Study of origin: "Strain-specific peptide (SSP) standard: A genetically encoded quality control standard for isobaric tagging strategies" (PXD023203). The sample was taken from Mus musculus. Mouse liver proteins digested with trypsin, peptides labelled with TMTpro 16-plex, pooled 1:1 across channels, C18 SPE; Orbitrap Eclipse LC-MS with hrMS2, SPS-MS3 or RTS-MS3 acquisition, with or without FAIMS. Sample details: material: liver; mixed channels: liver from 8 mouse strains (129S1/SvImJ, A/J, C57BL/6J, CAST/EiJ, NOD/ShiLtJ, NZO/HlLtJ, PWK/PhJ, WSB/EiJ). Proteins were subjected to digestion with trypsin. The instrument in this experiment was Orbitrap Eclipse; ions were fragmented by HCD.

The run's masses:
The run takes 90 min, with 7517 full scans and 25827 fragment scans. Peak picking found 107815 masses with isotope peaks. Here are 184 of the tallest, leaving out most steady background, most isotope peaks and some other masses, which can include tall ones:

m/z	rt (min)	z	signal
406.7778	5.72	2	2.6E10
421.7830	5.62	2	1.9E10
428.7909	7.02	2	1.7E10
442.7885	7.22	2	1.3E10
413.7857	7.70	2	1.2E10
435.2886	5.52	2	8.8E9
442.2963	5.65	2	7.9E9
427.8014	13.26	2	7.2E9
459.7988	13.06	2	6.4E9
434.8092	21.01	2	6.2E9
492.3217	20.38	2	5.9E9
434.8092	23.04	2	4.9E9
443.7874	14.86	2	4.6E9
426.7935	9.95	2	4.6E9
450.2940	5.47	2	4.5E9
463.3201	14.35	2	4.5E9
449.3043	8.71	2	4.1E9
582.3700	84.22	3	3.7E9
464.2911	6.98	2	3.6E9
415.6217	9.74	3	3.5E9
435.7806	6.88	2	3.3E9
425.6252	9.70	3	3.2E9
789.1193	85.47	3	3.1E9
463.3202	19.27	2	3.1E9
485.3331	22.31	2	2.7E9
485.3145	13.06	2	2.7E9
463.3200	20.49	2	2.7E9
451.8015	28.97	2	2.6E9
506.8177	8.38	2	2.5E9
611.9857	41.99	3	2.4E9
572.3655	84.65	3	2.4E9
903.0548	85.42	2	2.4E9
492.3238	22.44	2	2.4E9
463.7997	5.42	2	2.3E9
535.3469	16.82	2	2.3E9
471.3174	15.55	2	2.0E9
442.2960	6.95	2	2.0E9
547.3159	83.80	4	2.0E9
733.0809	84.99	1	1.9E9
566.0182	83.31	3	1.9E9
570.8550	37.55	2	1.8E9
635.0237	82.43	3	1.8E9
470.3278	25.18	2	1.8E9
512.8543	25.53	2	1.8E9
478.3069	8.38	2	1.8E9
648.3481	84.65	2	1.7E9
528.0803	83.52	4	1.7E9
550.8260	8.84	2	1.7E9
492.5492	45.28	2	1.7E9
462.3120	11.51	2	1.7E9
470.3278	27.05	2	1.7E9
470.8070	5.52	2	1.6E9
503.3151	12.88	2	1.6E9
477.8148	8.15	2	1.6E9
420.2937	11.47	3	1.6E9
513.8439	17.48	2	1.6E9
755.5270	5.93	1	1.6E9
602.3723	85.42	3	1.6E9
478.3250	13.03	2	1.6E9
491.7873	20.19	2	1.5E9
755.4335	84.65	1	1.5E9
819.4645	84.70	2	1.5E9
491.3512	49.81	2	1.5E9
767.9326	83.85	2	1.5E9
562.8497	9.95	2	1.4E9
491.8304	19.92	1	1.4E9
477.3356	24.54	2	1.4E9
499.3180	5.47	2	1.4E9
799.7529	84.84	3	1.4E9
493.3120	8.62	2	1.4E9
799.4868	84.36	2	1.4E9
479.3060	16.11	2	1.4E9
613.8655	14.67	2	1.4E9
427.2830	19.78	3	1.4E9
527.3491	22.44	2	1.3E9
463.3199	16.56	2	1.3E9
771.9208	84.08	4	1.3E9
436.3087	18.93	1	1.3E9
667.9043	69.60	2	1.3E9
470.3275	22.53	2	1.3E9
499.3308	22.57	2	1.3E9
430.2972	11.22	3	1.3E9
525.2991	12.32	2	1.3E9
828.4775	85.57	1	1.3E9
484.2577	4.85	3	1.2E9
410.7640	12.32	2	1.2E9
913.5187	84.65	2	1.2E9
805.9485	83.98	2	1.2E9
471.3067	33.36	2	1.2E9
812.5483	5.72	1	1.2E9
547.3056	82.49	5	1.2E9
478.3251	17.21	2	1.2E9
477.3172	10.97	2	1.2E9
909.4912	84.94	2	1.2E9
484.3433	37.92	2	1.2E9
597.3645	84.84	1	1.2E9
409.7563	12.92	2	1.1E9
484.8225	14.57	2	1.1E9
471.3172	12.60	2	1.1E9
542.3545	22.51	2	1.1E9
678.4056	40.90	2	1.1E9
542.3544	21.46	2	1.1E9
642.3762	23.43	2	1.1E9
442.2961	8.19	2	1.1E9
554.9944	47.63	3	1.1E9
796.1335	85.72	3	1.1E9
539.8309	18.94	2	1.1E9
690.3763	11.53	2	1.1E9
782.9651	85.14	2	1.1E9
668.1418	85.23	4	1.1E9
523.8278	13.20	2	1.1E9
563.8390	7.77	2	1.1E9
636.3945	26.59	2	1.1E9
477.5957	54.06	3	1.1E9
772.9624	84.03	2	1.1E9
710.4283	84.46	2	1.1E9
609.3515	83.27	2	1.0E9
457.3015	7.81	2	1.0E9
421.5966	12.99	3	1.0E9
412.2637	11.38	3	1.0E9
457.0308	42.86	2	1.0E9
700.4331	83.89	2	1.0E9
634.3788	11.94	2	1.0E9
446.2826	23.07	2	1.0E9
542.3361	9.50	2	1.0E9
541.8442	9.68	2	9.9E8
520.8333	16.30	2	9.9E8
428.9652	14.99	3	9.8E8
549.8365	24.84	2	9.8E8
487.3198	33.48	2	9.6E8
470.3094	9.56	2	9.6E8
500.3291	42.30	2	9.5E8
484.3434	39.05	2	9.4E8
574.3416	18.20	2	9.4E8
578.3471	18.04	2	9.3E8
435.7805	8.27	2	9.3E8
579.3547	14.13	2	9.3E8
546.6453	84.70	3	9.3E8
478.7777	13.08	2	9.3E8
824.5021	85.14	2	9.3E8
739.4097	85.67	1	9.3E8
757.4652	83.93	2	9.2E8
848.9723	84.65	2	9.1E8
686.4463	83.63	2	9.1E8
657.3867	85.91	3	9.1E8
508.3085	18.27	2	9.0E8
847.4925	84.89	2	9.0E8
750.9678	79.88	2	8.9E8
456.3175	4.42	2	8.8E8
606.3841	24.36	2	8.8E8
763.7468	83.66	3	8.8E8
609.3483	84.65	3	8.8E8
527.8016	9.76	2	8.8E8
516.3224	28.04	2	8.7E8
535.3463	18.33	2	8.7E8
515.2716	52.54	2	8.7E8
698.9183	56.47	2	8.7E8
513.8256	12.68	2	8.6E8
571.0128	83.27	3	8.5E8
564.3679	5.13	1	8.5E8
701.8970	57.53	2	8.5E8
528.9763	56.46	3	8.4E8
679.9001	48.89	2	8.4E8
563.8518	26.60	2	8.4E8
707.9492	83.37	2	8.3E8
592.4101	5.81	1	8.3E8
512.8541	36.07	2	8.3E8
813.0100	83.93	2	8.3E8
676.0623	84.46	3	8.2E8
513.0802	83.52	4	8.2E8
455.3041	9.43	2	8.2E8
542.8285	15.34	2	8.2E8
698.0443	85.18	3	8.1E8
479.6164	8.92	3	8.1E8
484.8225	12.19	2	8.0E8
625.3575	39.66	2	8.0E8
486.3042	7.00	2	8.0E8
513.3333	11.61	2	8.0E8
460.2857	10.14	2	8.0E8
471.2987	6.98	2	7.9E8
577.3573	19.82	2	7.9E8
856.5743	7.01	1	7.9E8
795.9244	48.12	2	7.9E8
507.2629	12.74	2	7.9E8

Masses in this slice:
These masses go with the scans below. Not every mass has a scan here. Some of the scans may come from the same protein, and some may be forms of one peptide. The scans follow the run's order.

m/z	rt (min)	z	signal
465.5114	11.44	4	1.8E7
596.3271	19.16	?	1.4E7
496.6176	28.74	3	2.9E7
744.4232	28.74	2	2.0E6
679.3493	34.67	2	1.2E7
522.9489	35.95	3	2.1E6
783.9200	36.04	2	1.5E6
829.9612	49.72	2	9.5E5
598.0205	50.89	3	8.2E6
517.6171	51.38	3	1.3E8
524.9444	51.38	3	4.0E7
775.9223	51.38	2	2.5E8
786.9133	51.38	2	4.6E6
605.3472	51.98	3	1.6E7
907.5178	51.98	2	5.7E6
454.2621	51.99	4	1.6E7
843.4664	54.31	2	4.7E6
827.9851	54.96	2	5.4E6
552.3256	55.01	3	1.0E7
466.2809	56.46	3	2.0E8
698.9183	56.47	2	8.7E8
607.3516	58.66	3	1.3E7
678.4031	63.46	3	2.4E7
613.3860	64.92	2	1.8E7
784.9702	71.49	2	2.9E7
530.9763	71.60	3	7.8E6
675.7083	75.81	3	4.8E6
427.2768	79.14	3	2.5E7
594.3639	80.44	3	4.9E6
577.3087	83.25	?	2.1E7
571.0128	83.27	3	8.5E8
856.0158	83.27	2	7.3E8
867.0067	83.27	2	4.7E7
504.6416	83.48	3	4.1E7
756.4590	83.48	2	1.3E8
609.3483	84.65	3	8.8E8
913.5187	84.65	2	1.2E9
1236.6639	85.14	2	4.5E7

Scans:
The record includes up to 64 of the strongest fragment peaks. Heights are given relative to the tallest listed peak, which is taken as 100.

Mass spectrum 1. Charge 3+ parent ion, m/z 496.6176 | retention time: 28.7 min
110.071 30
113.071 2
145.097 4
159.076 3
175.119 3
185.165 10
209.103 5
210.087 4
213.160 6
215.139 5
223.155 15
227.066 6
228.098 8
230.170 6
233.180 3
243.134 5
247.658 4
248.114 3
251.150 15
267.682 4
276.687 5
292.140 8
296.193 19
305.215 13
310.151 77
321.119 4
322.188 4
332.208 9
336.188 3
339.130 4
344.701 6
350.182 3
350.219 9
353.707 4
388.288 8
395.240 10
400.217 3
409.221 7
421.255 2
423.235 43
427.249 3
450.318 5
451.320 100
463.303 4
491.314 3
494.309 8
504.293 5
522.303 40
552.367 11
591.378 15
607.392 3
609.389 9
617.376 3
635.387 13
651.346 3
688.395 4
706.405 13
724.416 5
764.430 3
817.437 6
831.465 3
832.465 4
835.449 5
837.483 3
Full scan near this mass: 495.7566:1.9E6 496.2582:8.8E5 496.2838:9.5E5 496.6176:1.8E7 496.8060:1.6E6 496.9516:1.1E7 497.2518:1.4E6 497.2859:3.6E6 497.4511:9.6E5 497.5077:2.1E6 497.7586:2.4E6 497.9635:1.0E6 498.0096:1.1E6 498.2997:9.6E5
Leading candidate: TAHIVLEDGTK[+304.2071]
Estimated probability: 99%
Lower-ranked matches: none close
Fragment ions: immonium H = 110.071 | a2 = 145.097 | int. GT = 159.076 | int. IV-CO = 185.165 | int. AH = 209.103 | int. IV = 213.160 | int. LE-CO = 215.139 | int. HI-CO = 223.155 | int. LE = 243.134 | int. HI = 251.150 | y2-H2O++ = 267.682 | y2++ = 276.687 | b3-H2O = 292.140 | y3-H2O++ = 296.193 | intact tag = 305.215 | b3 = 310.151 | int. AHI = 322.188 | int. HIV = 350.219 | y4-H2O++ = 353.707 | a4 = 395.240 | int. AHIV = 421.255 | b4 = 423.235 | y1 = 451.320 | int. HIVL = 463.303 | a5 = 494.309 | b5-H2O = 504.293 | b5 = 522.303 | y2 = 552.367 | y3-H2O = 591.378 | a6 = 607.392 | y3 = 609.389 | b6-H2O = 617.376 | b6 = 635.387 | y4-H2O = 706.405 | y4 = 724.416 | b7 = 764.430 | y5-H2O = 835.449

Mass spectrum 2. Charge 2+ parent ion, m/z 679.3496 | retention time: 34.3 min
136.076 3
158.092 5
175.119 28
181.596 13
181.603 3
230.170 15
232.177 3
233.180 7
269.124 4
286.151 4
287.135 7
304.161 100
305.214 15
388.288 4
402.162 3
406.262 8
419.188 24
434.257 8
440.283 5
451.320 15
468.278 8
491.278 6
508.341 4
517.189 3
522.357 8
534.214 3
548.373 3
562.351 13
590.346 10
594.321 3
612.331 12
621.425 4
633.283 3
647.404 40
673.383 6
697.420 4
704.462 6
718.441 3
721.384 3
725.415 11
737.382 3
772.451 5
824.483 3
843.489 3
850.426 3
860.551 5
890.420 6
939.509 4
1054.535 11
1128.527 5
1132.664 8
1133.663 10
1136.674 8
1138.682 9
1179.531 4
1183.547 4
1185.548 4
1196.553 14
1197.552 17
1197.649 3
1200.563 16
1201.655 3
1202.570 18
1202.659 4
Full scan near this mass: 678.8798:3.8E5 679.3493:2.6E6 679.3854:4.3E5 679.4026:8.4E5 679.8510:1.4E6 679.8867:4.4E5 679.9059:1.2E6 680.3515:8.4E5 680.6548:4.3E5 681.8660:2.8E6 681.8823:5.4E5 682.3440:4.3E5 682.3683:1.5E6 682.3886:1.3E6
Leading candidate: [+304.2071]-YGSIVDDER
Estimated probability: 99%
Lower-ranked matches: none close
Fragment ions: immonium Y = 136.076 | y1-NH3 = 158.092 | y1 = 175.119 | y2-H2O = 286.151 | y2-NH3 = 287.135 | y2 = 304.161 | intact tag = 305.214 | y3-NH3 = 402.162 | y3 = 419.188 | a1 = 440.283 | b1 = 468.278 | y4-NH3 = 517.189 | y4 = 534.214 | b3-H2O = 594.321 | b3 = 612.331 | y5 = 633.283 | a4 = 697.420 | b4 = 725.415 | b5 = 824.483 | y8 = 890.420 | b6 = 939.509 | b7 = 1054.535

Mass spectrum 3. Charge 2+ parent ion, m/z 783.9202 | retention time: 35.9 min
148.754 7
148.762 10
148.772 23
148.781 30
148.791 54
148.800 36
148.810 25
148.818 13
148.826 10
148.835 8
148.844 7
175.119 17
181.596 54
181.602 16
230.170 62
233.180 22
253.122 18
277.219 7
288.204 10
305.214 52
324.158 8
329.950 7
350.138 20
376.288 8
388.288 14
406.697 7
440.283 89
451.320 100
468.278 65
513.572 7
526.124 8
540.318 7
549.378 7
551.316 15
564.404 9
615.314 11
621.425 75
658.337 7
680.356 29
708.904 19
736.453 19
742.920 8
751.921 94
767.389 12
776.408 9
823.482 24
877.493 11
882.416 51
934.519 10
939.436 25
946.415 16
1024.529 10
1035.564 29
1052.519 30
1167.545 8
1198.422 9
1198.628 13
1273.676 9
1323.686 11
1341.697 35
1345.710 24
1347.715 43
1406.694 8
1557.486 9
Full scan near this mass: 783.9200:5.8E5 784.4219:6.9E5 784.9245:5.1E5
Leading candidate: [+304.2071]-YM[+15.9949]ESDGIK[+304.2071]
Estimated probability: 99%
Lower-ranked matches: none close
Fragment ions: intact tag = 305.214 | a1 = 440.283 | y1 = 451.320 | b1 = 468.278 | b2-CH4SO = 551.316 | y2 = 564.404 | b2 = 615.314 | y3 = 621.425 | b3-CH4SO = 680.356 | y4 = 736.453 | prec-CH4SO++ = 751.921 | b4-CH4SO = 767.389 | y5 = 823.482 | b5-CH4SO = 882.416 | y6-H2O = 934.519 | b6-CH4SO = 939.436 | b5 = 946.415 | y7-CH4SO = 1035.564 | b7-CH4SO = 1052.519

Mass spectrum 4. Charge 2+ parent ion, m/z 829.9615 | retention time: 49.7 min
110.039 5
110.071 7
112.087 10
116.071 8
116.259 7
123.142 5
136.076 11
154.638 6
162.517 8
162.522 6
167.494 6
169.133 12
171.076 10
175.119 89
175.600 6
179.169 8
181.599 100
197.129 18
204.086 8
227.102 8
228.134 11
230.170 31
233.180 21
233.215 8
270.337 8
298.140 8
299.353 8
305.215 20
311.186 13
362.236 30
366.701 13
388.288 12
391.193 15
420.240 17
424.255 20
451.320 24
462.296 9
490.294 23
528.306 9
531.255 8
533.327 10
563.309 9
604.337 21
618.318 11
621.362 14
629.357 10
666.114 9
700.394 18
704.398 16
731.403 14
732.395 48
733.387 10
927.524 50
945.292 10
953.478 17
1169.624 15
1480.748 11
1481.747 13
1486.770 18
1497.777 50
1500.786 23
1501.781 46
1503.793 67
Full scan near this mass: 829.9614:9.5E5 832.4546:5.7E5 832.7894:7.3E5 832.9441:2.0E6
Leading candidate: [+304.2071]-GQNQPVLNITN[+0.9840]R
Estimated probability: 98%
Lower-ranked matches: none close
Fragment ions: immonium R-NH3 = 112.087 | y1 = 175.119 | intact tag = 305.215 | b1 = 362.236 | y3 = 391.193 | int. PVLN = 424.255 | a2 = 462.296 | b2 = 490.294 | b3 = 604.337 | y5 = 618.318 | a4 = 704.398 | y6 = 731.403 | b4 = 732.395 | y8 = 927.524 | y10 = 1169.624

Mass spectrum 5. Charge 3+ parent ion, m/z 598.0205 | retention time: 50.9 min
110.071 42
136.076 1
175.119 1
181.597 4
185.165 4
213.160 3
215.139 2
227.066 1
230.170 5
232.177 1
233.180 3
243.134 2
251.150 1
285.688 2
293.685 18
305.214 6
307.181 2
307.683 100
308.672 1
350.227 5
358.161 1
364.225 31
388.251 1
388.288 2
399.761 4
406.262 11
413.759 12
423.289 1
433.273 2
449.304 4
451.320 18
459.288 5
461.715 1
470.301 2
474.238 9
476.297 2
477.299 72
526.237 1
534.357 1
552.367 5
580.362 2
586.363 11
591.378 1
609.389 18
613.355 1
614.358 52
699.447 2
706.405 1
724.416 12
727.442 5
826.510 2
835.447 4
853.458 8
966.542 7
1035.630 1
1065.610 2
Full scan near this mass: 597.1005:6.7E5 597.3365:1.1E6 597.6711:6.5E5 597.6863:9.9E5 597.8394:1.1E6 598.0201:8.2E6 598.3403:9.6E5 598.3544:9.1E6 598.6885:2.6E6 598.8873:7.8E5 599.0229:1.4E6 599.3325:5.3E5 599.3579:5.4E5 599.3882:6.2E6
Compared with scan 1, this peptide measures about 304.21 Da heavier. Shared peaks include scan 1's y1, y2, y3 and y4. Shifted by that mass: that scan's b3 to 614.358, b4 to 727.442, b5 to 826.510.
Leading candidate: [+304.2071]-TAHIVLEDGTK[+304.2071]
Estimated probability: 99%
Lower-ranked matches: none close
Fragment ions: immonium H = 110.071 | int. IV-CO = 185.165 | int. IV = 213.160 | int. LE-CO = 215.139 | int. LE = 243.134 | int. HI = 251.150 | intact tag = 305.214 | b3++ = 307.683 | int. LED = 358.161 | b4++ = 364.225 | b1 = 406.262 | b5++ = 413.759 | a2 = 449.304 | y1 = 451.320 | b2-H2O = 459.288 | b6++ = 470.301 | b2 = 477.299 | y2-H2O = 534.357 | y2 = 552.367 | a3 = 586.363 | y3-H2O = 591.378 | y3 = 609.389 | b3 = 614.358 | a4 = 699.447 | y4-H2O = 706.405 | y4 = 724.416 | b4 = 727.442 | b5 = 826.510 | y5-H2O = 835.447 | y5 = 853.458 | y6 = 966.542 | y7 = 1065.610

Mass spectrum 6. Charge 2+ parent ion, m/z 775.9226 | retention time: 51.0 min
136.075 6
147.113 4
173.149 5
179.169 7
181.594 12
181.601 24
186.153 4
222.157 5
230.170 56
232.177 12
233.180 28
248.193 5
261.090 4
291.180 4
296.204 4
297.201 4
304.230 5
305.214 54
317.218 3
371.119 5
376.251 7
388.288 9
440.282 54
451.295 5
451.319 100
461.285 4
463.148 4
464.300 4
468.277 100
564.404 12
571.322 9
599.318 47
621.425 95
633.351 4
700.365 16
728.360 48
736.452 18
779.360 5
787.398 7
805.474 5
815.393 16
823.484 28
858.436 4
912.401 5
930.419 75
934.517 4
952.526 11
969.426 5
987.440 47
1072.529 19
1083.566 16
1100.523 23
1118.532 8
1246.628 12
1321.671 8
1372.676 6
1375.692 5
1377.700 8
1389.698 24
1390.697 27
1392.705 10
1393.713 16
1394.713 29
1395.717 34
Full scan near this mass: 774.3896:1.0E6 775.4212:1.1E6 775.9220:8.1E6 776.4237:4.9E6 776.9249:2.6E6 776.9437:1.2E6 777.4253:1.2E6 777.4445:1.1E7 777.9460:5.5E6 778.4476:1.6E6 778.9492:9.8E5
Relative to scan 3, the neutral mass is about 16.00 Da lighter. Recurring here: scan 3's b1, y1, y2, y3, y4 and y5. Moved by the same mass: that scan's b2 to 599.318, b5 to 930.419.
Leading candidate: [+304.2071]-YMESDGIK[+304.2071]
Estimated probability: 99%
Lower-ranked matches: none close
Fragment ions: immonium Y = 136.075 | int. ME = 261.090 | intact tag = 305.214 | a1 = 440.282 | y1 = 451.319 | int. MESD = 463.148 | b1 = 468.277 | y2 = 564.404 | a2 = 571.322 | b2 = 599.318 | y3 = 621.425 | a3 = 700.365 | b3 = 728.360 | y4 = 736.452 | a4 = 787.398 | y5-H2O = 805.474 | b4 = 815.393 | y5 = 823.484 | b5-H2O = 912.401 | b5 = 930.419 | y6-H2O = 934.517 | y6 = 952.526 | b6-H2O = 969.426 | b6 = 987.440 | a7 = 1072.529 | y7 = 1083.566 | b7 = 1100.523

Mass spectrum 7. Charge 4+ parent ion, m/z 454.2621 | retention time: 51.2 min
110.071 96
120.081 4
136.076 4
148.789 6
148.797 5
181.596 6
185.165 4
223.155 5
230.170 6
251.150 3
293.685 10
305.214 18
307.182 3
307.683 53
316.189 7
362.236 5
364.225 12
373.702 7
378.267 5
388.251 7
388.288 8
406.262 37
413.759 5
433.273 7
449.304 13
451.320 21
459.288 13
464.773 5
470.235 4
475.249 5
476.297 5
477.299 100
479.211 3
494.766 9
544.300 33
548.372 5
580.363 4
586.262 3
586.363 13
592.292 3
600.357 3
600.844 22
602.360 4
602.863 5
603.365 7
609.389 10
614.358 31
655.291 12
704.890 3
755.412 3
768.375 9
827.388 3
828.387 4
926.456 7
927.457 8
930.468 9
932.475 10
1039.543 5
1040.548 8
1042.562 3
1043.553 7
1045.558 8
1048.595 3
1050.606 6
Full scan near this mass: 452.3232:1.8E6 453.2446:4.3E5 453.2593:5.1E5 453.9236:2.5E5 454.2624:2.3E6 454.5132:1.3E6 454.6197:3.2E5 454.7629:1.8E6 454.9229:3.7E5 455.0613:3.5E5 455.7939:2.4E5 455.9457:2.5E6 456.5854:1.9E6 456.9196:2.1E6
Compared with scan 5, this peptide measures about 21.98 Da heavier. The peaks in common include scan 5's b1, b2, b3, b3++, b4++, b5++, y1 and y3.
Leading candidate: [+304.2071]-TAHIVLEDGTK[+304.2071] with a sodium ion in place of a proton (+21.982 Da) (unlocalised)
Estimated probability: 90%
Lower-ranked matches: none close
Fragment ions: immonium H = 110.071 | int. HI-CO = 223.155 | int. HI = 251.150 | intact tag = 305.214 | b3++ = 307.683 | b4++ = 364.225 | y4++ = 373.702 | a1 = 378.267 | b1 = 406.262 | b5++ = 413.759 | a2 = 449.304 | y1 = 451.320 | b2-H2O = 459.288 | b2 = 477.299 | int. VLED[+21.9819] = 479.211 | y6++ = 494.766 | y7++ = 544.300 | a3 = 586.363 | y8++ = 600.844 | y3 = 609.389 | b3 = 614.358 | y10++ = 704.890

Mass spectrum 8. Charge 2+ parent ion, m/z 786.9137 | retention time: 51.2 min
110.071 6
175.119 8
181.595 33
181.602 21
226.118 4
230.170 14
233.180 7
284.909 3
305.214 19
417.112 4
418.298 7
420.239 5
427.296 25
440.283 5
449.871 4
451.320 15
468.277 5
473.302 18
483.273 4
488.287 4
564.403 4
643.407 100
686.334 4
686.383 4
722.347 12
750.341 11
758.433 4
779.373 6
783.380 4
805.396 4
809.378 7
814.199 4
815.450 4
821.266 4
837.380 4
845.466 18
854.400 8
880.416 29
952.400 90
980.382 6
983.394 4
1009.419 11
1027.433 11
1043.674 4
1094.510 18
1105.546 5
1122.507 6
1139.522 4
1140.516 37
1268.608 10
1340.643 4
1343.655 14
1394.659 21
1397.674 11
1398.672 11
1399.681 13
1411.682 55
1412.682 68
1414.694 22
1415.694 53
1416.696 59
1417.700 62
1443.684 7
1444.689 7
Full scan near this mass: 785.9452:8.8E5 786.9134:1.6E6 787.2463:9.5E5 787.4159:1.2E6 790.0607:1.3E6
Compared with scan 6, this peptide measures about 21.98 Da heavier. The peaks in common include that scan's b1, y1 and y2. Moved by the same mass: that scan's b5 to 952.400, b6 to 1009.419, b7 to 1122.507, y4 to 758.433, y5 to 845.466.
Leading candidate: [+304.2071]-YMESDGIK[+304.2071] + a sodium ion in place of a proton (+21.982 Da) (site open)
Estimated probability: 90%
Lower-ranked matches: none close
Fragment ions: intact tag = 305.214 | a1 = 440.283 | y1 = 451.320 | b1 = 468.277 | y2 = 564.403 | y4 = 758.433 | y5 = 845.466 | b5 = 952.400 | b6 = 1009.419 | a7 = 1094.510 | y7 = 1105.546 | b7 = 1122.507

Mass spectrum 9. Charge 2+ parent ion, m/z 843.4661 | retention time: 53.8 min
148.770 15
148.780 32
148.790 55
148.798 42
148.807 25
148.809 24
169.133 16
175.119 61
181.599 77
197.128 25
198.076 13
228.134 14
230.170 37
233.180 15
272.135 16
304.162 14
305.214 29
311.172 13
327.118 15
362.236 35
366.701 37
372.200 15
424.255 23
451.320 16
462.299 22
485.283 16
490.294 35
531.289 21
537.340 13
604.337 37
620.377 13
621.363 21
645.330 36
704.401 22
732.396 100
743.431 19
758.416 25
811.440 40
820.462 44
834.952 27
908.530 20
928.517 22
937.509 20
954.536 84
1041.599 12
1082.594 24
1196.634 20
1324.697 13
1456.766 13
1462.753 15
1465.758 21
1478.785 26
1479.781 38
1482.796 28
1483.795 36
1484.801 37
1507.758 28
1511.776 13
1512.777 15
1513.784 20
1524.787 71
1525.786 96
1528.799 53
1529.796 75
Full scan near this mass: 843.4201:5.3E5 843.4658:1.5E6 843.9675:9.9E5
Against scan 4, the neutral mass is about 27.01 Da heavier. Shared peaks include that scan's b1, b2, b3, b4 and y1. Moved by the same mass: that scan's y5 to 645.330, y6 to 758.416, y8 to 954.536, y10 to 1196.634.
Leading candidate: [+304.2071]-GQNQPVLNIT[+27.9949]NR
Estimated probability: 85%
Lower-ranked matches: none close
Fragment ions: y1 = 175.119 | y2-NH3 = 272.135 | intact tag = 305.214 | b1 = 362.236 | int. PVLN = 424.255 | a2 = 462.299 | b2 = 490.294 | y4 = 531.289 | int. PVLNI = 537.340 | b3 = 604.337 | y5 = 645.330 | a4 = 704.401 | b4 = 732.396 | y6 = 758.416 | b5-H2O = 811.440 | prec-NH3++ = 834.952 | b6 = 928.517 | y8-NH3 = 937.509 | y8 = 954.536 | b7 = 1041.599 | y9 = 1082.594 | y10 = 1196.634 | y11 = 1324.697

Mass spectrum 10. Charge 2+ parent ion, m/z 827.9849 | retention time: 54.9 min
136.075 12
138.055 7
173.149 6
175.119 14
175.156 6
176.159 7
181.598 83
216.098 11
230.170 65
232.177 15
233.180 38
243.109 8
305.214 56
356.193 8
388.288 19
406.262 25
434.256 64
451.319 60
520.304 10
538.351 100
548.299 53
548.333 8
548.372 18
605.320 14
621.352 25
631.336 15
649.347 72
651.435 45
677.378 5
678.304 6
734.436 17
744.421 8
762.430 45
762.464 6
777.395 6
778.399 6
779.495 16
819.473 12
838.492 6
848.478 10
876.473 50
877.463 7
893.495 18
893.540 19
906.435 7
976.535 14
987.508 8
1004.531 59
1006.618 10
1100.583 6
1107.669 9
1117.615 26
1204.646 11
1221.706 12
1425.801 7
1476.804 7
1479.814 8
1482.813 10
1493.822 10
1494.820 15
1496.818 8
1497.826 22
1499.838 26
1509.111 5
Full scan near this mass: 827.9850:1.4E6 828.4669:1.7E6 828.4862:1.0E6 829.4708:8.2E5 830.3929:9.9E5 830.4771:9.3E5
Leading candidate: [+304.2071]-ENTLNQLSK[+304.2071]
Estimated probability: 99%
Lower-ranked matches: none close
Fragment ions: int. NT = 216.098 | int. NQ = 243.109 | intact tag = 305.214 | int. LNQ = 356.193 | a1 = 406.262 | b1 = 434.256 | y1 = 451.319 | a2 = 520.304 | y2 = 538.351 | b2 = 548.299 | a3 = 621.352 | b3-H2O = 631.336 | b3 = 649.347 | y3 = 651.435 | a4 = 734.436 | b4-H2O = 744.421 | b4 = 762.430 | y4-NH3 = 762.464 | y4 = 779.495 | prec-NH3++ = 819.473 | a5 = 848.478 | b5 = 876.473 | y5 = 893.540 | a6 = 976.535 | b6-NH3 = 987.508 | b6 = 1004.531 | y6 = 1006.618 | b7-NH3 = 1100.583 | y7 = 1107.669 | b7 = 1117.615 | b8 = 1204.646 | y8 = 1221.706

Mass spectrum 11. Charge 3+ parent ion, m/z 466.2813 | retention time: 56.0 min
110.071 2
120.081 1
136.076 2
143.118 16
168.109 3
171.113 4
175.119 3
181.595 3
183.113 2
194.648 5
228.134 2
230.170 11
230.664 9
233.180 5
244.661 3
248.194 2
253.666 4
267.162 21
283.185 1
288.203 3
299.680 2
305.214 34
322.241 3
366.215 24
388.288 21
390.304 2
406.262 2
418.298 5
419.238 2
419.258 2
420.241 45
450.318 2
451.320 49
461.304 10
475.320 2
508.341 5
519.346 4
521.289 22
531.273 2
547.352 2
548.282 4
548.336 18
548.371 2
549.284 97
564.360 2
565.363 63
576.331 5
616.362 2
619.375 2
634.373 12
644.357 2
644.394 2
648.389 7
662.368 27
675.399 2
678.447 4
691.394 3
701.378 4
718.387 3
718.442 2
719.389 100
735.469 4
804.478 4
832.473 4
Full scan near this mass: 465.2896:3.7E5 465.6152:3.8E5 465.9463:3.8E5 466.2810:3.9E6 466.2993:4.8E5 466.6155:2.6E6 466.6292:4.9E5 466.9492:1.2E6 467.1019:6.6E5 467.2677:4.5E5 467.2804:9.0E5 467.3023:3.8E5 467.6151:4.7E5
Leading candidate: [+304.2071]-DELGLNK[+304.2071]
Estimated probability: 98%
Lower-ranked matches: none close
Fragment ions: int. LG-CO = 143.118 | int. LG = 171.113 | int. LN = 228.134 | y2++ = 283.185 | intact tag = 305.214 | b1 = 420.241 | y1 = 451.320 | a2 = 521.289 | b2-H2O = 531.273 | y2-H2O = 547.352 | y2-NH3 = 548.336 | b2 = 549.284 | y2 = 565.363 | a3 = 634.373 | b3-H2O = 644.357 | b3 = 662.368 | y3 = 678.447 | a4 = 691.394 | b4-H2O = 701.378 | y4-NH3 = 718.442 | b4 = 719.389 | y4 = 735.469 | a5 = 804.478 | b5 = 832.473

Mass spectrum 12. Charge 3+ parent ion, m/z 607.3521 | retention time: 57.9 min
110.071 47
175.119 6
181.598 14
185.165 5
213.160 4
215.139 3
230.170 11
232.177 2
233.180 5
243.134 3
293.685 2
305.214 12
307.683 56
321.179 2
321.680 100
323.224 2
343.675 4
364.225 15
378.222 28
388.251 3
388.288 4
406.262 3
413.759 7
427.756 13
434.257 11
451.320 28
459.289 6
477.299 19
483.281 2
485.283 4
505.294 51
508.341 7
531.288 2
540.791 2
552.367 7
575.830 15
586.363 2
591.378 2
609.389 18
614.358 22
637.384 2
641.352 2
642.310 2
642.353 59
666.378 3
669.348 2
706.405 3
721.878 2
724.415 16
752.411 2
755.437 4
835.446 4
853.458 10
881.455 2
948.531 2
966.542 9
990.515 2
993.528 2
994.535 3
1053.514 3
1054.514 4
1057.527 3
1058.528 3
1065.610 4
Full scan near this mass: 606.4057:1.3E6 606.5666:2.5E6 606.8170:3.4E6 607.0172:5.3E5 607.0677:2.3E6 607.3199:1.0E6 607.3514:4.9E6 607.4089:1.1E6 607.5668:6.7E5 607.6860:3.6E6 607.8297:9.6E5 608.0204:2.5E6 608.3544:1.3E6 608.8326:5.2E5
Leading candidate: [+304.2071]-T[+27.9949]AHIVLEDGTK[+304.2071]
Estimated probability: 50%
Lower-ranked matches: none close
Fragment ions: immonium H = 110.071 | int. IV-CO = 185.165 | int. IV = 213.160 | int. LE-CO = 215.139 | int. LE = 243.134 | intact tag = 305.214 | b3++ = 321.680 | b4++ = 378.222 | a1 = 406.262 | b5++ = 427.756 | b1 = 434.257 | y1 = 451.320 | a2 = 477.299 | b2 = 505.294 | y2 = 552.367 | y3-H2O = 591.378 | y3 = 609.389 | a3 = 614.358 | b3 = 642.353 | y4-H2O = 706.405 | y4 = 724.415 | b4 = 755.437 | y5-H2O = 835.446 | y5 = 853.458 | y6-H2O = 948.531 | y6 = 966.542 | y7 = 1065.610

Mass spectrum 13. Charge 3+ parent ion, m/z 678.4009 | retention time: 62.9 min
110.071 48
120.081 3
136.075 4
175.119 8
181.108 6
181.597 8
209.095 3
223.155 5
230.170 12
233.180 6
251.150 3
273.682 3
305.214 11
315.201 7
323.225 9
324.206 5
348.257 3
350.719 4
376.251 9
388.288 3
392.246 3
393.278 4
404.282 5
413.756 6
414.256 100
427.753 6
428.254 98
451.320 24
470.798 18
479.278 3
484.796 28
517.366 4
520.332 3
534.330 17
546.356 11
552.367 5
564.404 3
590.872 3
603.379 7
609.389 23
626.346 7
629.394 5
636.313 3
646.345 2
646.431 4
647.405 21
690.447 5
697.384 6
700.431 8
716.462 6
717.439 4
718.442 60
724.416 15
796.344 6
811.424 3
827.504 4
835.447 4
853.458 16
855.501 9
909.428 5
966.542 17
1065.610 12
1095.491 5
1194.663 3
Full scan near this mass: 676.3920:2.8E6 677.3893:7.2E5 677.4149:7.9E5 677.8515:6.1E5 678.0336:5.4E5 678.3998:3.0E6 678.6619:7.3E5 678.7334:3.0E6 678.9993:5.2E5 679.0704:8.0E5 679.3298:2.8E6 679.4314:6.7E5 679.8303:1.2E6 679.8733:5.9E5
Against scan 5, this peptide measures about 241.14 Da heavier. Recurring here: scan 5's y1, y2, y3, y4, y5, y6 and y7. Shifted by that mass, divided by the ion's charge: scan 5's b1 to 647.405 (b3 here), b2 to 718.442 (b4 here), b3 to 855.501 (b5 here), b3++ to 428.254 (b5++ here), b4++ to 484.796 (b6++ here).
Leading candidate: [+304.2071]-AK[+42.0106]TAHIVLEDGTK[+304.2071]
Estimated probability: 90%
Lower-ranked matches: none close
Fragment ions: immonium H = 110.071 | int. HI-CO = 223.155 | int. HI = 251.150 | b2++ = 273.682 | intact tag = 305.214 | b3-H2O++ = 315.201 | b3++ = 324.206 | a1 = 348.257 | b4-H2O++ = 350.719 | b1 = 376.251 | b5++ = 428.254 | y1 = 451.320 | b6++ = 484.796 | b7++ = 534.330 | b2 = 546.356 | y2 = 552.367 | b8++ = 590.872 | y3 = 609.389 | b3-H2O = 629.394 | b3 = 647.405 | a4 = 690.447 | b4-H2O = 700.431 | b4 = 718.442 | y4 = 724.416 | a5 = 827.504 | y5-H2O = 835.447 | y5 = 853.458 | b5 = 855.501 | y6 = 966.542 | y7 = 1065.610

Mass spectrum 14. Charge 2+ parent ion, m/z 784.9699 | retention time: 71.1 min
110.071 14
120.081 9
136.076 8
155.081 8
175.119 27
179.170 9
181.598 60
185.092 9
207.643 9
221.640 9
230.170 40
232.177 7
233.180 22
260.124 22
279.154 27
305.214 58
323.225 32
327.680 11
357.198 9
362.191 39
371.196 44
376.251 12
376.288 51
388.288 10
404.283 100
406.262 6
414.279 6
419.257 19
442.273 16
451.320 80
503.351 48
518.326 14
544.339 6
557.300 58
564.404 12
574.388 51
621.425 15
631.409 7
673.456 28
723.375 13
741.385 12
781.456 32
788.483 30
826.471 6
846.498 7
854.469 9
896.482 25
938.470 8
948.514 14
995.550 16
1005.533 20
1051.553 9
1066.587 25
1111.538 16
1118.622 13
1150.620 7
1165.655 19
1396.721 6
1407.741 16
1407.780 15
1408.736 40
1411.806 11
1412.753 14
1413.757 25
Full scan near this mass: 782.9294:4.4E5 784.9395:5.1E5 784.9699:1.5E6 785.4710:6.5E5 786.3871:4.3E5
Leading candidate: [+304.2071]-VVAVDC[+57.0215]GIK[+304.2071]
Estimated probability: 99%
Lower-ranked matches: none close
Fragment ions: intact tag = 305.214 | a1 = 376.288 | b1 = 404.283 | y1 = 451.320 | b2 = 503.351 | y2 = 564.404 | b3 = 574.388 | y3 = 621.425 | b4 = 673.456 | y4 = 781.456 | b5 = 788.483 | y5 = 896.482 | b6 = 948.514 | y6 = 995.550 | b7 = 1005.533 | y7 = 1066.587 | b8 = 1118.622 | y8 = 1165.655

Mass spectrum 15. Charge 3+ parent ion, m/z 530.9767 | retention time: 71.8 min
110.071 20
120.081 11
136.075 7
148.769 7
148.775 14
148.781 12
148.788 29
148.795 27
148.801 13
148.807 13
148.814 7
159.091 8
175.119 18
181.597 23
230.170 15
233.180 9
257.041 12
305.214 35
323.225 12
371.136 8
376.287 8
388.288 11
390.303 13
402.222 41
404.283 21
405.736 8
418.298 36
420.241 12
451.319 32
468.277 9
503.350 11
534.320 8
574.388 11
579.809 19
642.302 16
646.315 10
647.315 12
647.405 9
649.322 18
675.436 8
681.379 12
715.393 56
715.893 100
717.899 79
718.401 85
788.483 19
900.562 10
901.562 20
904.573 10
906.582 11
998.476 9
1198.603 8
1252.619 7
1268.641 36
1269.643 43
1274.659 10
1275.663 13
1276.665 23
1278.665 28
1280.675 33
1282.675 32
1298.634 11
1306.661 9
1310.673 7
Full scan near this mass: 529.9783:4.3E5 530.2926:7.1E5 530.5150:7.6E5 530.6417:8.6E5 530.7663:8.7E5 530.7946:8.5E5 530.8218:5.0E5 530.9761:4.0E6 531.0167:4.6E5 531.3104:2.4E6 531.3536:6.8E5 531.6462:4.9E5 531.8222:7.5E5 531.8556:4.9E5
Leading candidate: not identified

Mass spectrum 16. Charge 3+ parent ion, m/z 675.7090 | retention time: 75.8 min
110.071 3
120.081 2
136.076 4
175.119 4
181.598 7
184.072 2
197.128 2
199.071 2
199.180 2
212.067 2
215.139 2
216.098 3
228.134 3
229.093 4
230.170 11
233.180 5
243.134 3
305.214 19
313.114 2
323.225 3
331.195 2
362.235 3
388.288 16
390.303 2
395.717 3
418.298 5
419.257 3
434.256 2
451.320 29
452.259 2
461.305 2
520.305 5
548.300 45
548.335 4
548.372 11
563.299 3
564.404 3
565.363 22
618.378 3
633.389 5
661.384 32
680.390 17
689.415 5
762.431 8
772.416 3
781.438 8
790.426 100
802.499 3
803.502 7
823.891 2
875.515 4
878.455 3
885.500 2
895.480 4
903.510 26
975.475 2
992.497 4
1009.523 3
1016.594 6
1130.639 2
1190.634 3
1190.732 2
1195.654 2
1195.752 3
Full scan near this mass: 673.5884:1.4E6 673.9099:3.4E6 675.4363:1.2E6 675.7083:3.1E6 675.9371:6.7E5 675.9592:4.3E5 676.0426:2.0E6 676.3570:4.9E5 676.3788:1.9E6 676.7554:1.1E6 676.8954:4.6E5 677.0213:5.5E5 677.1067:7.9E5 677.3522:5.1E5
Leading candidate: [+304.2071]-GGEIEILNNTDNK[+304.2071]
Estimated probability: 99%
Lower-ranked matches: none close
Fragment ions: int. EI-CO = 215.139 | int. NT = 216.098 | int. LN = 228.134 | int. NN = 229.093 | int. EI = 243.134 | intact tag = 305.214 | b1 = 362.235 | b2 = 419.257 | y1 = 451.320 | a3 = 520.305 | b3 = 548.300 | y2-NH3 = 548.335 | y2 = 565.363 | a4 = 633.389 | b4 = 661.384 | y3 = 680.390 | a5 = 762.431 | b5-H2O = 772.416 | y4 = 781.438 | b5 = 790.426 | a6 = 875.515 | y5-NH3 = 878.455 | b6-H2O = 885.500 | y5 = 895.480 | b6 = 903.510 | y6-NH3 = 992.497 | y6 = 1009.523 | b7 = 1016.594 | b8 = 1130.639

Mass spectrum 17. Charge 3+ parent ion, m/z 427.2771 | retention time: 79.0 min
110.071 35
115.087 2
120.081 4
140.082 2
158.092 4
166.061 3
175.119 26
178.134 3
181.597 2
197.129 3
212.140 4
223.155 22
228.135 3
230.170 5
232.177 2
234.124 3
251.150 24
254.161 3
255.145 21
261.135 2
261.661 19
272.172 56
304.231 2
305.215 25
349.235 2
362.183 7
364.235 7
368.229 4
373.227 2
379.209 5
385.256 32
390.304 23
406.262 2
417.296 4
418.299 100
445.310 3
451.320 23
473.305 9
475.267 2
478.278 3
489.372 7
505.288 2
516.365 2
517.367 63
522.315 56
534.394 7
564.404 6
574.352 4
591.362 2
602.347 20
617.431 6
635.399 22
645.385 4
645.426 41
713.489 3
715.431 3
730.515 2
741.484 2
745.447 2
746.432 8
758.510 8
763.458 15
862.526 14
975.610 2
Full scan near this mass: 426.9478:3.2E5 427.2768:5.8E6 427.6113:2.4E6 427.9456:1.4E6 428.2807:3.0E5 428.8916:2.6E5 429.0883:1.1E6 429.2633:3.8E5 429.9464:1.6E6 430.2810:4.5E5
Leading candidate: [+304.2071]-LVQIHIPR
Estimated probability: 99%
Lower-ranked matches: none close
Fragment ions: immonium H = 110.071 | y1-NH3 = 158.092 | y1 = 175.119 | int. IH-CO = 223.155 | int. VQ = 228.135 | int. IH = 251.150 | y2-H2O = 254.161 | y2-NH3 = 255.145 | y4++ = 261.661 | y2 = 272.172 | intact tag = 305.215 | int. IHI = 364.235 | y3-NH3 = 368.229 | int. QIH = 379.209 | y3 = 385.256 | a1 = 390.304 | b1 = 418.299 | int. VQIH = 478.278 | a2 = 489.372 | y4-NH3 = 505.288 | b2 = 517.367 | y4 = 522.315 | a3 = 617.431 | y5 = 635.399 | b3 = 645.426 | a4 = 730.515 | b4-NH3 = 741.484 | y6-NH3 = 746.432 | b4 = 758.510 | y6 = 763.458 | y7 = 862.526

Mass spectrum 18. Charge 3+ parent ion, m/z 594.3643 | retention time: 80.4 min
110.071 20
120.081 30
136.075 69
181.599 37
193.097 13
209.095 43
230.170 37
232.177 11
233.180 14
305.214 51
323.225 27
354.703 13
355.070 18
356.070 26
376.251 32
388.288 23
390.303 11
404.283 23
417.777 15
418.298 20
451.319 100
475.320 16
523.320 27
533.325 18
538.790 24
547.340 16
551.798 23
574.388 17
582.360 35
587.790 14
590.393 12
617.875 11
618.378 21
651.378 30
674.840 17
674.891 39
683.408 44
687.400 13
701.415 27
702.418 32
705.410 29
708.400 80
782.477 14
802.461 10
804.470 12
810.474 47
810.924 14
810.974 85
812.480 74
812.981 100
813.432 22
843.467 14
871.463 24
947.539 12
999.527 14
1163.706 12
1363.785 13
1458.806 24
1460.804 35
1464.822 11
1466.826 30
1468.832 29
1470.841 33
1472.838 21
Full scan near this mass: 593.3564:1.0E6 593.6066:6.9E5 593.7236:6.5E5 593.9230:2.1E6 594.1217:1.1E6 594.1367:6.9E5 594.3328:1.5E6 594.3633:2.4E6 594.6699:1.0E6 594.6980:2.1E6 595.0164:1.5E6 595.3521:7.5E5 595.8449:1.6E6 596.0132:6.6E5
Leading candidate: [+304.2071]-LEASIENLRK[+304.2071]
Estimated probability: 99%
Lower-ranked matches: none close
Fragment ions: intact tag = 305.214 | a1 = 390.303 | y4++ = 417.777 | b1 = 418.298 | y1 = 451.319 | b2 = 547.340 | y7++ = 582.360 | y8++ = 617.875 | b3 = 618.378 | b4-H2O = 687.400 | b4 = 705.410 | b6 = 947.539 | y7 = 1163.706 | y9 = 1363.785

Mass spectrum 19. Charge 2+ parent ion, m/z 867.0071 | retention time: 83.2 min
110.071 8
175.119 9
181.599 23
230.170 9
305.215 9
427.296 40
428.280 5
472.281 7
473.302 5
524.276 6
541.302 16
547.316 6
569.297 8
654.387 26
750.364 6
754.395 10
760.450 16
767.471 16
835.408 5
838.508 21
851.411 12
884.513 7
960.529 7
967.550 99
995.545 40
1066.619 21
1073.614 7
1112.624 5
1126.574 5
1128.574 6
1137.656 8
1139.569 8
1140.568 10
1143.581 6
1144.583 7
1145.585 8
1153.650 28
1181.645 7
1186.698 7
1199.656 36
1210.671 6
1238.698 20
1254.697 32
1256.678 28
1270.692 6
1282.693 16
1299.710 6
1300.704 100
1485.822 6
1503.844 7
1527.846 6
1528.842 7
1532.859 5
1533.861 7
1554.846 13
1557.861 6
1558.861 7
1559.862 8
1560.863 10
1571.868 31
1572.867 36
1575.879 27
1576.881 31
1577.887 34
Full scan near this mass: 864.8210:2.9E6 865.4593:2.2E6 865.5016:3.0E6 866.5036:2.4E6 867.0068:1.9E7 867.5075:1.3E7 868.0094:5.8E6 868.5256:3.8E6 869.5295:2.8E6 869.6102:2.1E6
Leading candidate: [+304.2071]-QNLIAEVSTK[+304.2071] with a sodium ion in place of a proton (+21.982 Da); the site is not settled
Estimated probability: 40%
Lower-ranked matches: none close
Fragment ions: intact tag = 305.215 | b2 = 547.316 | y6 = 960.529 | a6 = 967.550 | b6 = 995.545 | y7 = 1073.614 | a8 = 1153.650 | b8 = 1181.645 | y8 = 1186.698 | a9 = 1254.697 | b9 = 1282.693

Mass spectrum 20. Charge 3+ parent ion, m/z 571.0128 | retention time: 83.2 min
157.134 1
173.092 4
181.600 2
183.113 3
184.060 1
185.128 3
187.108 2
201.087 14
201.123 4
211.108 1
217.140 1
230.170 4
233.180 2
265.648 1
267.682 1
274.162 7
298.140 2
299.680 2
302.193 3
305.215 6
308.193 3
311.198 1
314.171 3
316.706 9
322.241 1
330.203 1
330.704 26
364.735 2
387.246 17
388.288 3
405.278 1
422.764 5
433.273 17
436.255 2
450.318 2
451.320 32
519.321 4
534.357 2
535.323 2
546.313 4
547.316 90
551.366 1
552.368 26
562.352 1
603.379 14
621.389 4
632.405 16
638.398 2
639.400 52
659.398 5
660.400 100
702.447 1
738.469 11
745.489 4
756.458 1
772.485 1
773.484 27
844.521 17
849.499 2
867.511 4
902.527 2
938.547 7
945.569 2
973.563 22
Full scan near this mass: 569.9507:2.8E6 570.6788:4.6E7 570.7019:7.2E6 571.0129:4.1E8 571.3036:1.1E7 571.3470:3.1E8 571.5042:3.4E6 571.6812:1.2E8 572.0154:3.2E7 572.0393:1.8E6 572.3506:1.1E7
Leading candidate: [+304.2071]-QNLIAEVSTK[+304.2071]
Estimated probability: 99%
Lower-ranked matches: none close
Fragment ions: int. IA-CO = 157.134 | int. AE-CO = 173.092 | int. IA = 185.128 | int. VS = 187.108 | int. AE = 201.087 | y2-H2O++ = 267.682 | intact tag = 305.215 | y3-H2O++ = 311.198 | int. IAE = 314.171 | a1 = 405.278 | b1 = 433.273 | y1 = 451.320 | a2 = 519.321 | y2-H2O = 534.357 | b2 = 547.316 | y2 = 552.368 | y3-H2O = 621.389 | a3 = 632.405 | y3 = 639.400 | b3 = 660.400 | y4 = 738.469 | a4 = 745.489 | b4-NH3 = 756.458 | b4 = 773.484 | b5 = 844.521 | y5-H2O = 849.499 | y5 = 867.511 | y6 = 938.547 | a6 = 945.569 | b6 = 973.563

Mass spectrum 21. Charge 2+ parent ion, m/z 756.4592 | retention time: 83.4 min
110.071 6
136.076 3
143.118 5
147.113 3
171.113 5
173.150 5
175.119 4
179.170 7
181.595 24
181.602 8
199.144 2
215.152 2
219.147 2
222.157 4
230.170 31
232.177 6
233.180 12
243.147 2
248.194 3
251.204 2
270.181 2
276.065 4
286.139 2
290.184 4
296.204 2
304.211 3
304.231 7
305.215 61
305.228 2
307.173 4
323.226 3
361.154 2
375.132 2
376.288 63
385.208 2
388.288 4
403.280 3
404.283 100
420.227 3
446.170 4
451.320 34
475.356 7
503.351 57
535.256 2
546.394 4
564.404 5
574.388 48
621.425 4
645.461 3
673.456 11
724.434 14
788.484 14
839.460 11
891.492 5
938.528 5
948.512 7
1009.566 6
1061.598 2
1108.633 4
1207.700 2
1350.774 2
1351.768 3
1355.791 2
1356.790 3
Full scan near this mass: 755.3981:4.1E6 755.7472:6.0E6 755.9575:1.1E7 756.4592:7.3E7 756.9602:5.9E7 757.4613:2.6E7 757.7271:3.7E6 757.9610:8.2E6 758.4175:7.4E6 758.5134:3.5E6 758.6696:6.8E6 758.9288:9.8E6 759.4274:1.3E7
Compared with scan 14, this peptide measures about 57.02 Da lighter. The peaks in common include that scan's b1, b2, b3, b4, b5, y1, y2 and y3. Shifted by that mass: that scan's b6 to 891.492, b7 to 948.512, b8 to 1061.598, y4 to 724.434, y5 to 839.460.
Leading candidate: [+304.2071]-VVAVDCGIK[+304.2071]
Estimated probability: 99%
Lower-ranked matches: none close
Fragment ions: int. VA-CO = 143.118 | int. VA = 171.113 | int. VAV = 270.181 | int. DCG = 276.065 | int. AVD = 286.139 | intact tag = 305.215 | int. VDCG = 375.132 | a1 = 376.288 | int. VAVD = 385.208 | b1 = 404.283 | y1 = 451.320 | a2 = 475.356 | b2 = 503.351 | a3 = 546.394 | y2 = 564.404 | b3 = 574.388 | y3 = 621.425 | a4 = 645.461 | b4 = 673.456 | y4 = 724.434 | b5 = 788.484 | y5 = 839.460 | b6 = 891.492 | y6 = 938.528 | b7 = 948.512 | y7 = 1009.566 | b8 = 1061.598 | y8 = 1108.633

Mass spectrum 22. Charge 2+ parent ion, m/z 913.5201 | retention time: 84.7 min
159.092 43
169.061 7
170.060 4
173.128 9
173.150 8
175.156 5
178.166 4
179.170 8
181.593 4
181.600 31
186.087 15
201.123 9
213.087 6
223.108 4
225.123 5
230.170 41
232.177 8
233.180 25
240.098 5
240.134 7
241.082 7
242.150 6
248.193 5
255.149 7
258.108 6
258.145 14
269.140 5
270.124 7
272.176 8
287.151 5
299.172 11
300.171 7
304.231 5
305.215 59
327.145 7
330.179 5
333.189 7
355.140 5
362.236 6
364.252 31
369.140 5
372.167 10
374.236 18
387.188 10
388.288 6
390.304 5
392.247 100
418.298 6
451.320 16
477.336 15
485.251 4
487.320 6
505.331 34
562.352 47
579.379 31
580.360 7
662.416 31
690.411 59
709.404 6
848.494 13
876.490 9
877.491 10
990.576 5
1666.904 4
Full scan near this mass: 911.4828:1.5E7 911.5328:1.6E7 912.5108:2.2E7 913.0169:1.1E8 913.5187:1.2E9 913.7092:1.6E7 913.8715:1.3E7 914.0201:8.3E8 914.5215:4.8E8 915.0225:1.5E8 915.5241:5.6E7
Leading candidate: [+304.2071]-SLGQWLQEEK[+304.2071]
Estimated probability: 99%
Lower-ranked matches: none close
Fragment ions: immonium W = 159.092 | int. GQ = 186.087 | int. QE-H2O = 240.098 | int. LQ = 242.150 | int. QE = 258.108 | int. WL-CO = 272.176 | int. LGQ = 299.172 | int. WL = 300.171 | intact tag = 305.215 | a1 = 364.252 | int. GQW = 372.167 | b1 = 392.247 | y1 = 451.320 | a2 = 477.336 | int. LGQW = 485.251 | b2-H2O = 487.320 | b2 = 505.331 | b3 = 562.352 | y2 = 580.360 | a4 = 662.416 | b4 = 690.411 | y3 = 709.404 | a5 = 848.494 | b5 = 876.490 | b5 isotope = 877.491

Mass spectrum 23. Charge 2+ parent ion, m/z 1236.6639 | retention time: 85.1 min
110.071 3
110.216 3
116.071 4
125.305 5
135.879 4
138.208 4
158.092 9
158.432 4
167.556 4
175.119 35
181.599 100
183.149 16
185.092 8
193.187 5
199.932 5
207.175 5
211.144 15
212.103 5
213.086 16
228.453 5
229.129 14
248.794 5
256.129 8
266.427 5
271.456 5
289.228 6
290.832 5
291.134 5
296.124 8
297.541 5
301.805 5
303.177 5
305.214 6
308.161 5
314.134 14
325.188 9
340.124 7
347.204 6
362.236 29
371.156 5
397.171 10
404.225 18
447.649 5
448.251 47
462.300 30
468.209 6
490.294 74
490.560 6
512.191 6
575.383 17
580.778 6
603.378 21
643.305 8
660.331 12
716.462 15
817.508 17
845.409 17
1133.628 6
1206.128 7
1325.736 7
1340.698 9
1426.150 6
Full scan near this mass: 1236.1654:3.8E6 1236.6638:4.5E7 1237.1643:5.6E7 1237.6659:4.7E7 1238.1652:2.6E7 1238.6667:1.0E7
Leading candidate: [+304.2071]-GQILTMANPIIGNGGAPDTTAR
Estimated probability: 99%
Lower-ranked matches: none close
Fragment ions: y1-NH3 = 158.092 | y1 = 175.119 | int. PI-CO = 183.149 | int. PD-CO = 185.092 | int. PI = 211.144 | int. NP = 212.103 | int. PD = 213.086 | y2-NH3 = 229.129 | int. PDT-H2O = 296.124 | intact tag = 305.214 | int. PDT = 314.134 | int. NPI = 325.188 | y3 = 347.204 | b1 = 362.236 | y4 = 448.251 | a2 = 462.300 | b2 = 490.294 | a3 = 575.383 | b3 = 603.378 | y6-NH3 = 643.305 | y6 = 660.331 | b4 = 716.462 | b5 = 817.508 | y9 = 845.409 | b8 = 1133.628

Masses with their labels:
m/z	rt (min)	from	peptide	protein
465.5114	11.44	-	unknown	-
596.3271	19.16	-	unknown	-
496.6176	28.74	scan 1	TAHIVLEDGTK[+304.2071]	Cps1
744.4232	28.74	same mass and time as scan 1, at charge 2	TAHIVLEDGTK[+304.2071]	Cps1
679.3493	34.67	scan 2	[+304.2071]-YGSIVDDER	Iqgap2
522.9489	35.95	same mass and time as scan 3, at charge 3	[+304.2071]-YM[+15.9949]ESDGIK[+304.2071]	Cps1
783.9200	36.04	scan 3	[+304.2071]-YM[+15.9949]ESDGIK[+304.2071]	Cps1
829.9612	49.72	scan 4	[+304.2071]-GQNQPVLNITN[+0.9840]R	Cps1
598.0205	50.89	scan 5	[+304.2071]-TAHIVLEDGTK[+304.2071]	Cps1
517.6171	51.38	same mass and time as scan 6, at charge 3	[+304.2071]-YMESDGIK[+304.2071]	Cps1
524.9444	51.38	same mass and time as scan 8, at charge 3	[+304.2071]-YMESDGIK[+304.2071] with a sodium ion in place of a proton (+21.982 Da) (unlocalised)	Cps1
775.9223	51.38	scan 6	[+304.2071]-YMESDGIK[+304.2071]	Cps1
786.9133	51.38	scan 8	[+304.2071]-YMESDGIK[+304.2071] and a sodium ion in place of a proton (+21.982 Da), position not fixed by the fragments	Cps1
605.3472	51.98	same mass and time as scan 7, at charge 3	[+304.2071]-TAHIVLEDGTK[+304.2071] with a sodium ion in place of a proton (+21.982 Da) (unlocalised)	Cps1
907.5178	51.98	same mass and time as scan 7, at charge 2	[+304.2071]-TAHIVLEDGTK[+304.2071], carrying a sodium ion in place of a proton (+21.982 Da) at an undetermined site	Cps1
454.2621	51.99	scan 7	[+304.2071]-TAHIVLEDGTK[+304.2071] plus a sodium ion in place of a proton (+21.982 Da), site not determined	Cps1
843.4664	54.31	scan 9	[+304.2071]-GQNQPVLNIT[+27.9949]NR	Cps1
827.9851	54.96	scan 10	[+304.2071]-ENTLNQLSK[+304.2071]	Iqgap2
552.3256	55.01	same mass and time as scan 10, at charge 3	[+304.2071]-ENTLNQLSK[+304.2071]	Iqgap2
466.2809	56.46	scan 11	[+304.2071]-DELGLNK[+304.2071]	Cps1
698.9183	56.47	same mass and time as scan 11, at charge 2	[+304.2071]-DELGLNK[+304.2071]	Cps1
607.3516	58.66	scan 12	[+304.2071]-T[+27.9949]AHIVLEDGTK[+304.2071] (only a guess)	Cps1, if the peptide is right
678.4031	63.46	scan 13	[+304.2071]-AK[+42.0106]TAHIVLEDGTK[+304.2071]	Cps1
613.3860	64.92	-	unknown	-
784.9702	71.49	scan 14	[+304.2071]-VVAVDC[+57.0215]GIK[+304.2071]	Cps1
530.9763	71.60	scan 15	unknown	-
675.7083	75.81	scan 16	[+304.2071]-GGEIEILNNTDNK[+304.2071]	Iqgap2
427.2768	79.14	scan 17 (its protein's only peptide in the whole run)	[+304.2071]-LVQIHIPR	Serpina1b (rests on one peptide)
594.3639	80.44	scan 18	[+304.2071]-LEASIENLRK[+304.2071]	Iqgap2
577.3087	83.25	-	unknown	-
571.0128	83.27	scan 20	[+304.2071]-QNLIAEVSTK[+304.2071]	Cps1
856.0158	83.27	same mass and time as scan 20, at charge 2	[+304.2071]-QNLIAEVSTK[+304.2071]	Cps1
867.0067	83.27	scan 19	[+304.2071]-QNLIAEVSTK[+304.2071] with a sodium ion in place of a proton (+21.982 Da); the site is not settled (only a guess)	Cps1, if the peptide is right
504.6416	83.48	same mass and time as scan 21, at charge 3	[+304.2071]-VVAVDCGIK[+304.2071]	Cps1
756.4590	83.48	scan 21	[+304.2071]-VVAVDCGIK[+304.2071]	Cps1
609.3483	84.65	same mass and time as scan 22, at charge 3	[+304.2071]-SLGQWLQEEK[+304.2071]	Cps1
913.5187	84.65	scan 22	[+304.2071]-SLGQWLQEEK[+304.2071]	Cps1
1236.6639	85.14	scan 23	[+304.2071]-GQILTMANPIIGNGGAPDTTAR	Cps1

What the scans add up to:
- Scans 1, 3, 4, 5, 6, 7, 8, 9, 11, 13, 14, 20, 21, 22 and 23: 9 peptides of Carbamoyl-phosphate synthase [ammonia], mitochondrial (Cps1, Q8C196). These scans cover residues 43-55, 91-127, 148-157, 198-207, 220-228 and 317-328 of its 1500 residues. Scans 12 and 19 may belong here too.
- Scans 2, 10, 16 and 18: 4 peptides of Ras GTPase-activating-like protein IQGAP2 (Iqgap2, Q3UQ44). These scans cover residues 14-22, 857-869, 1044-1053 and 1267-1275 of its 1575 residues.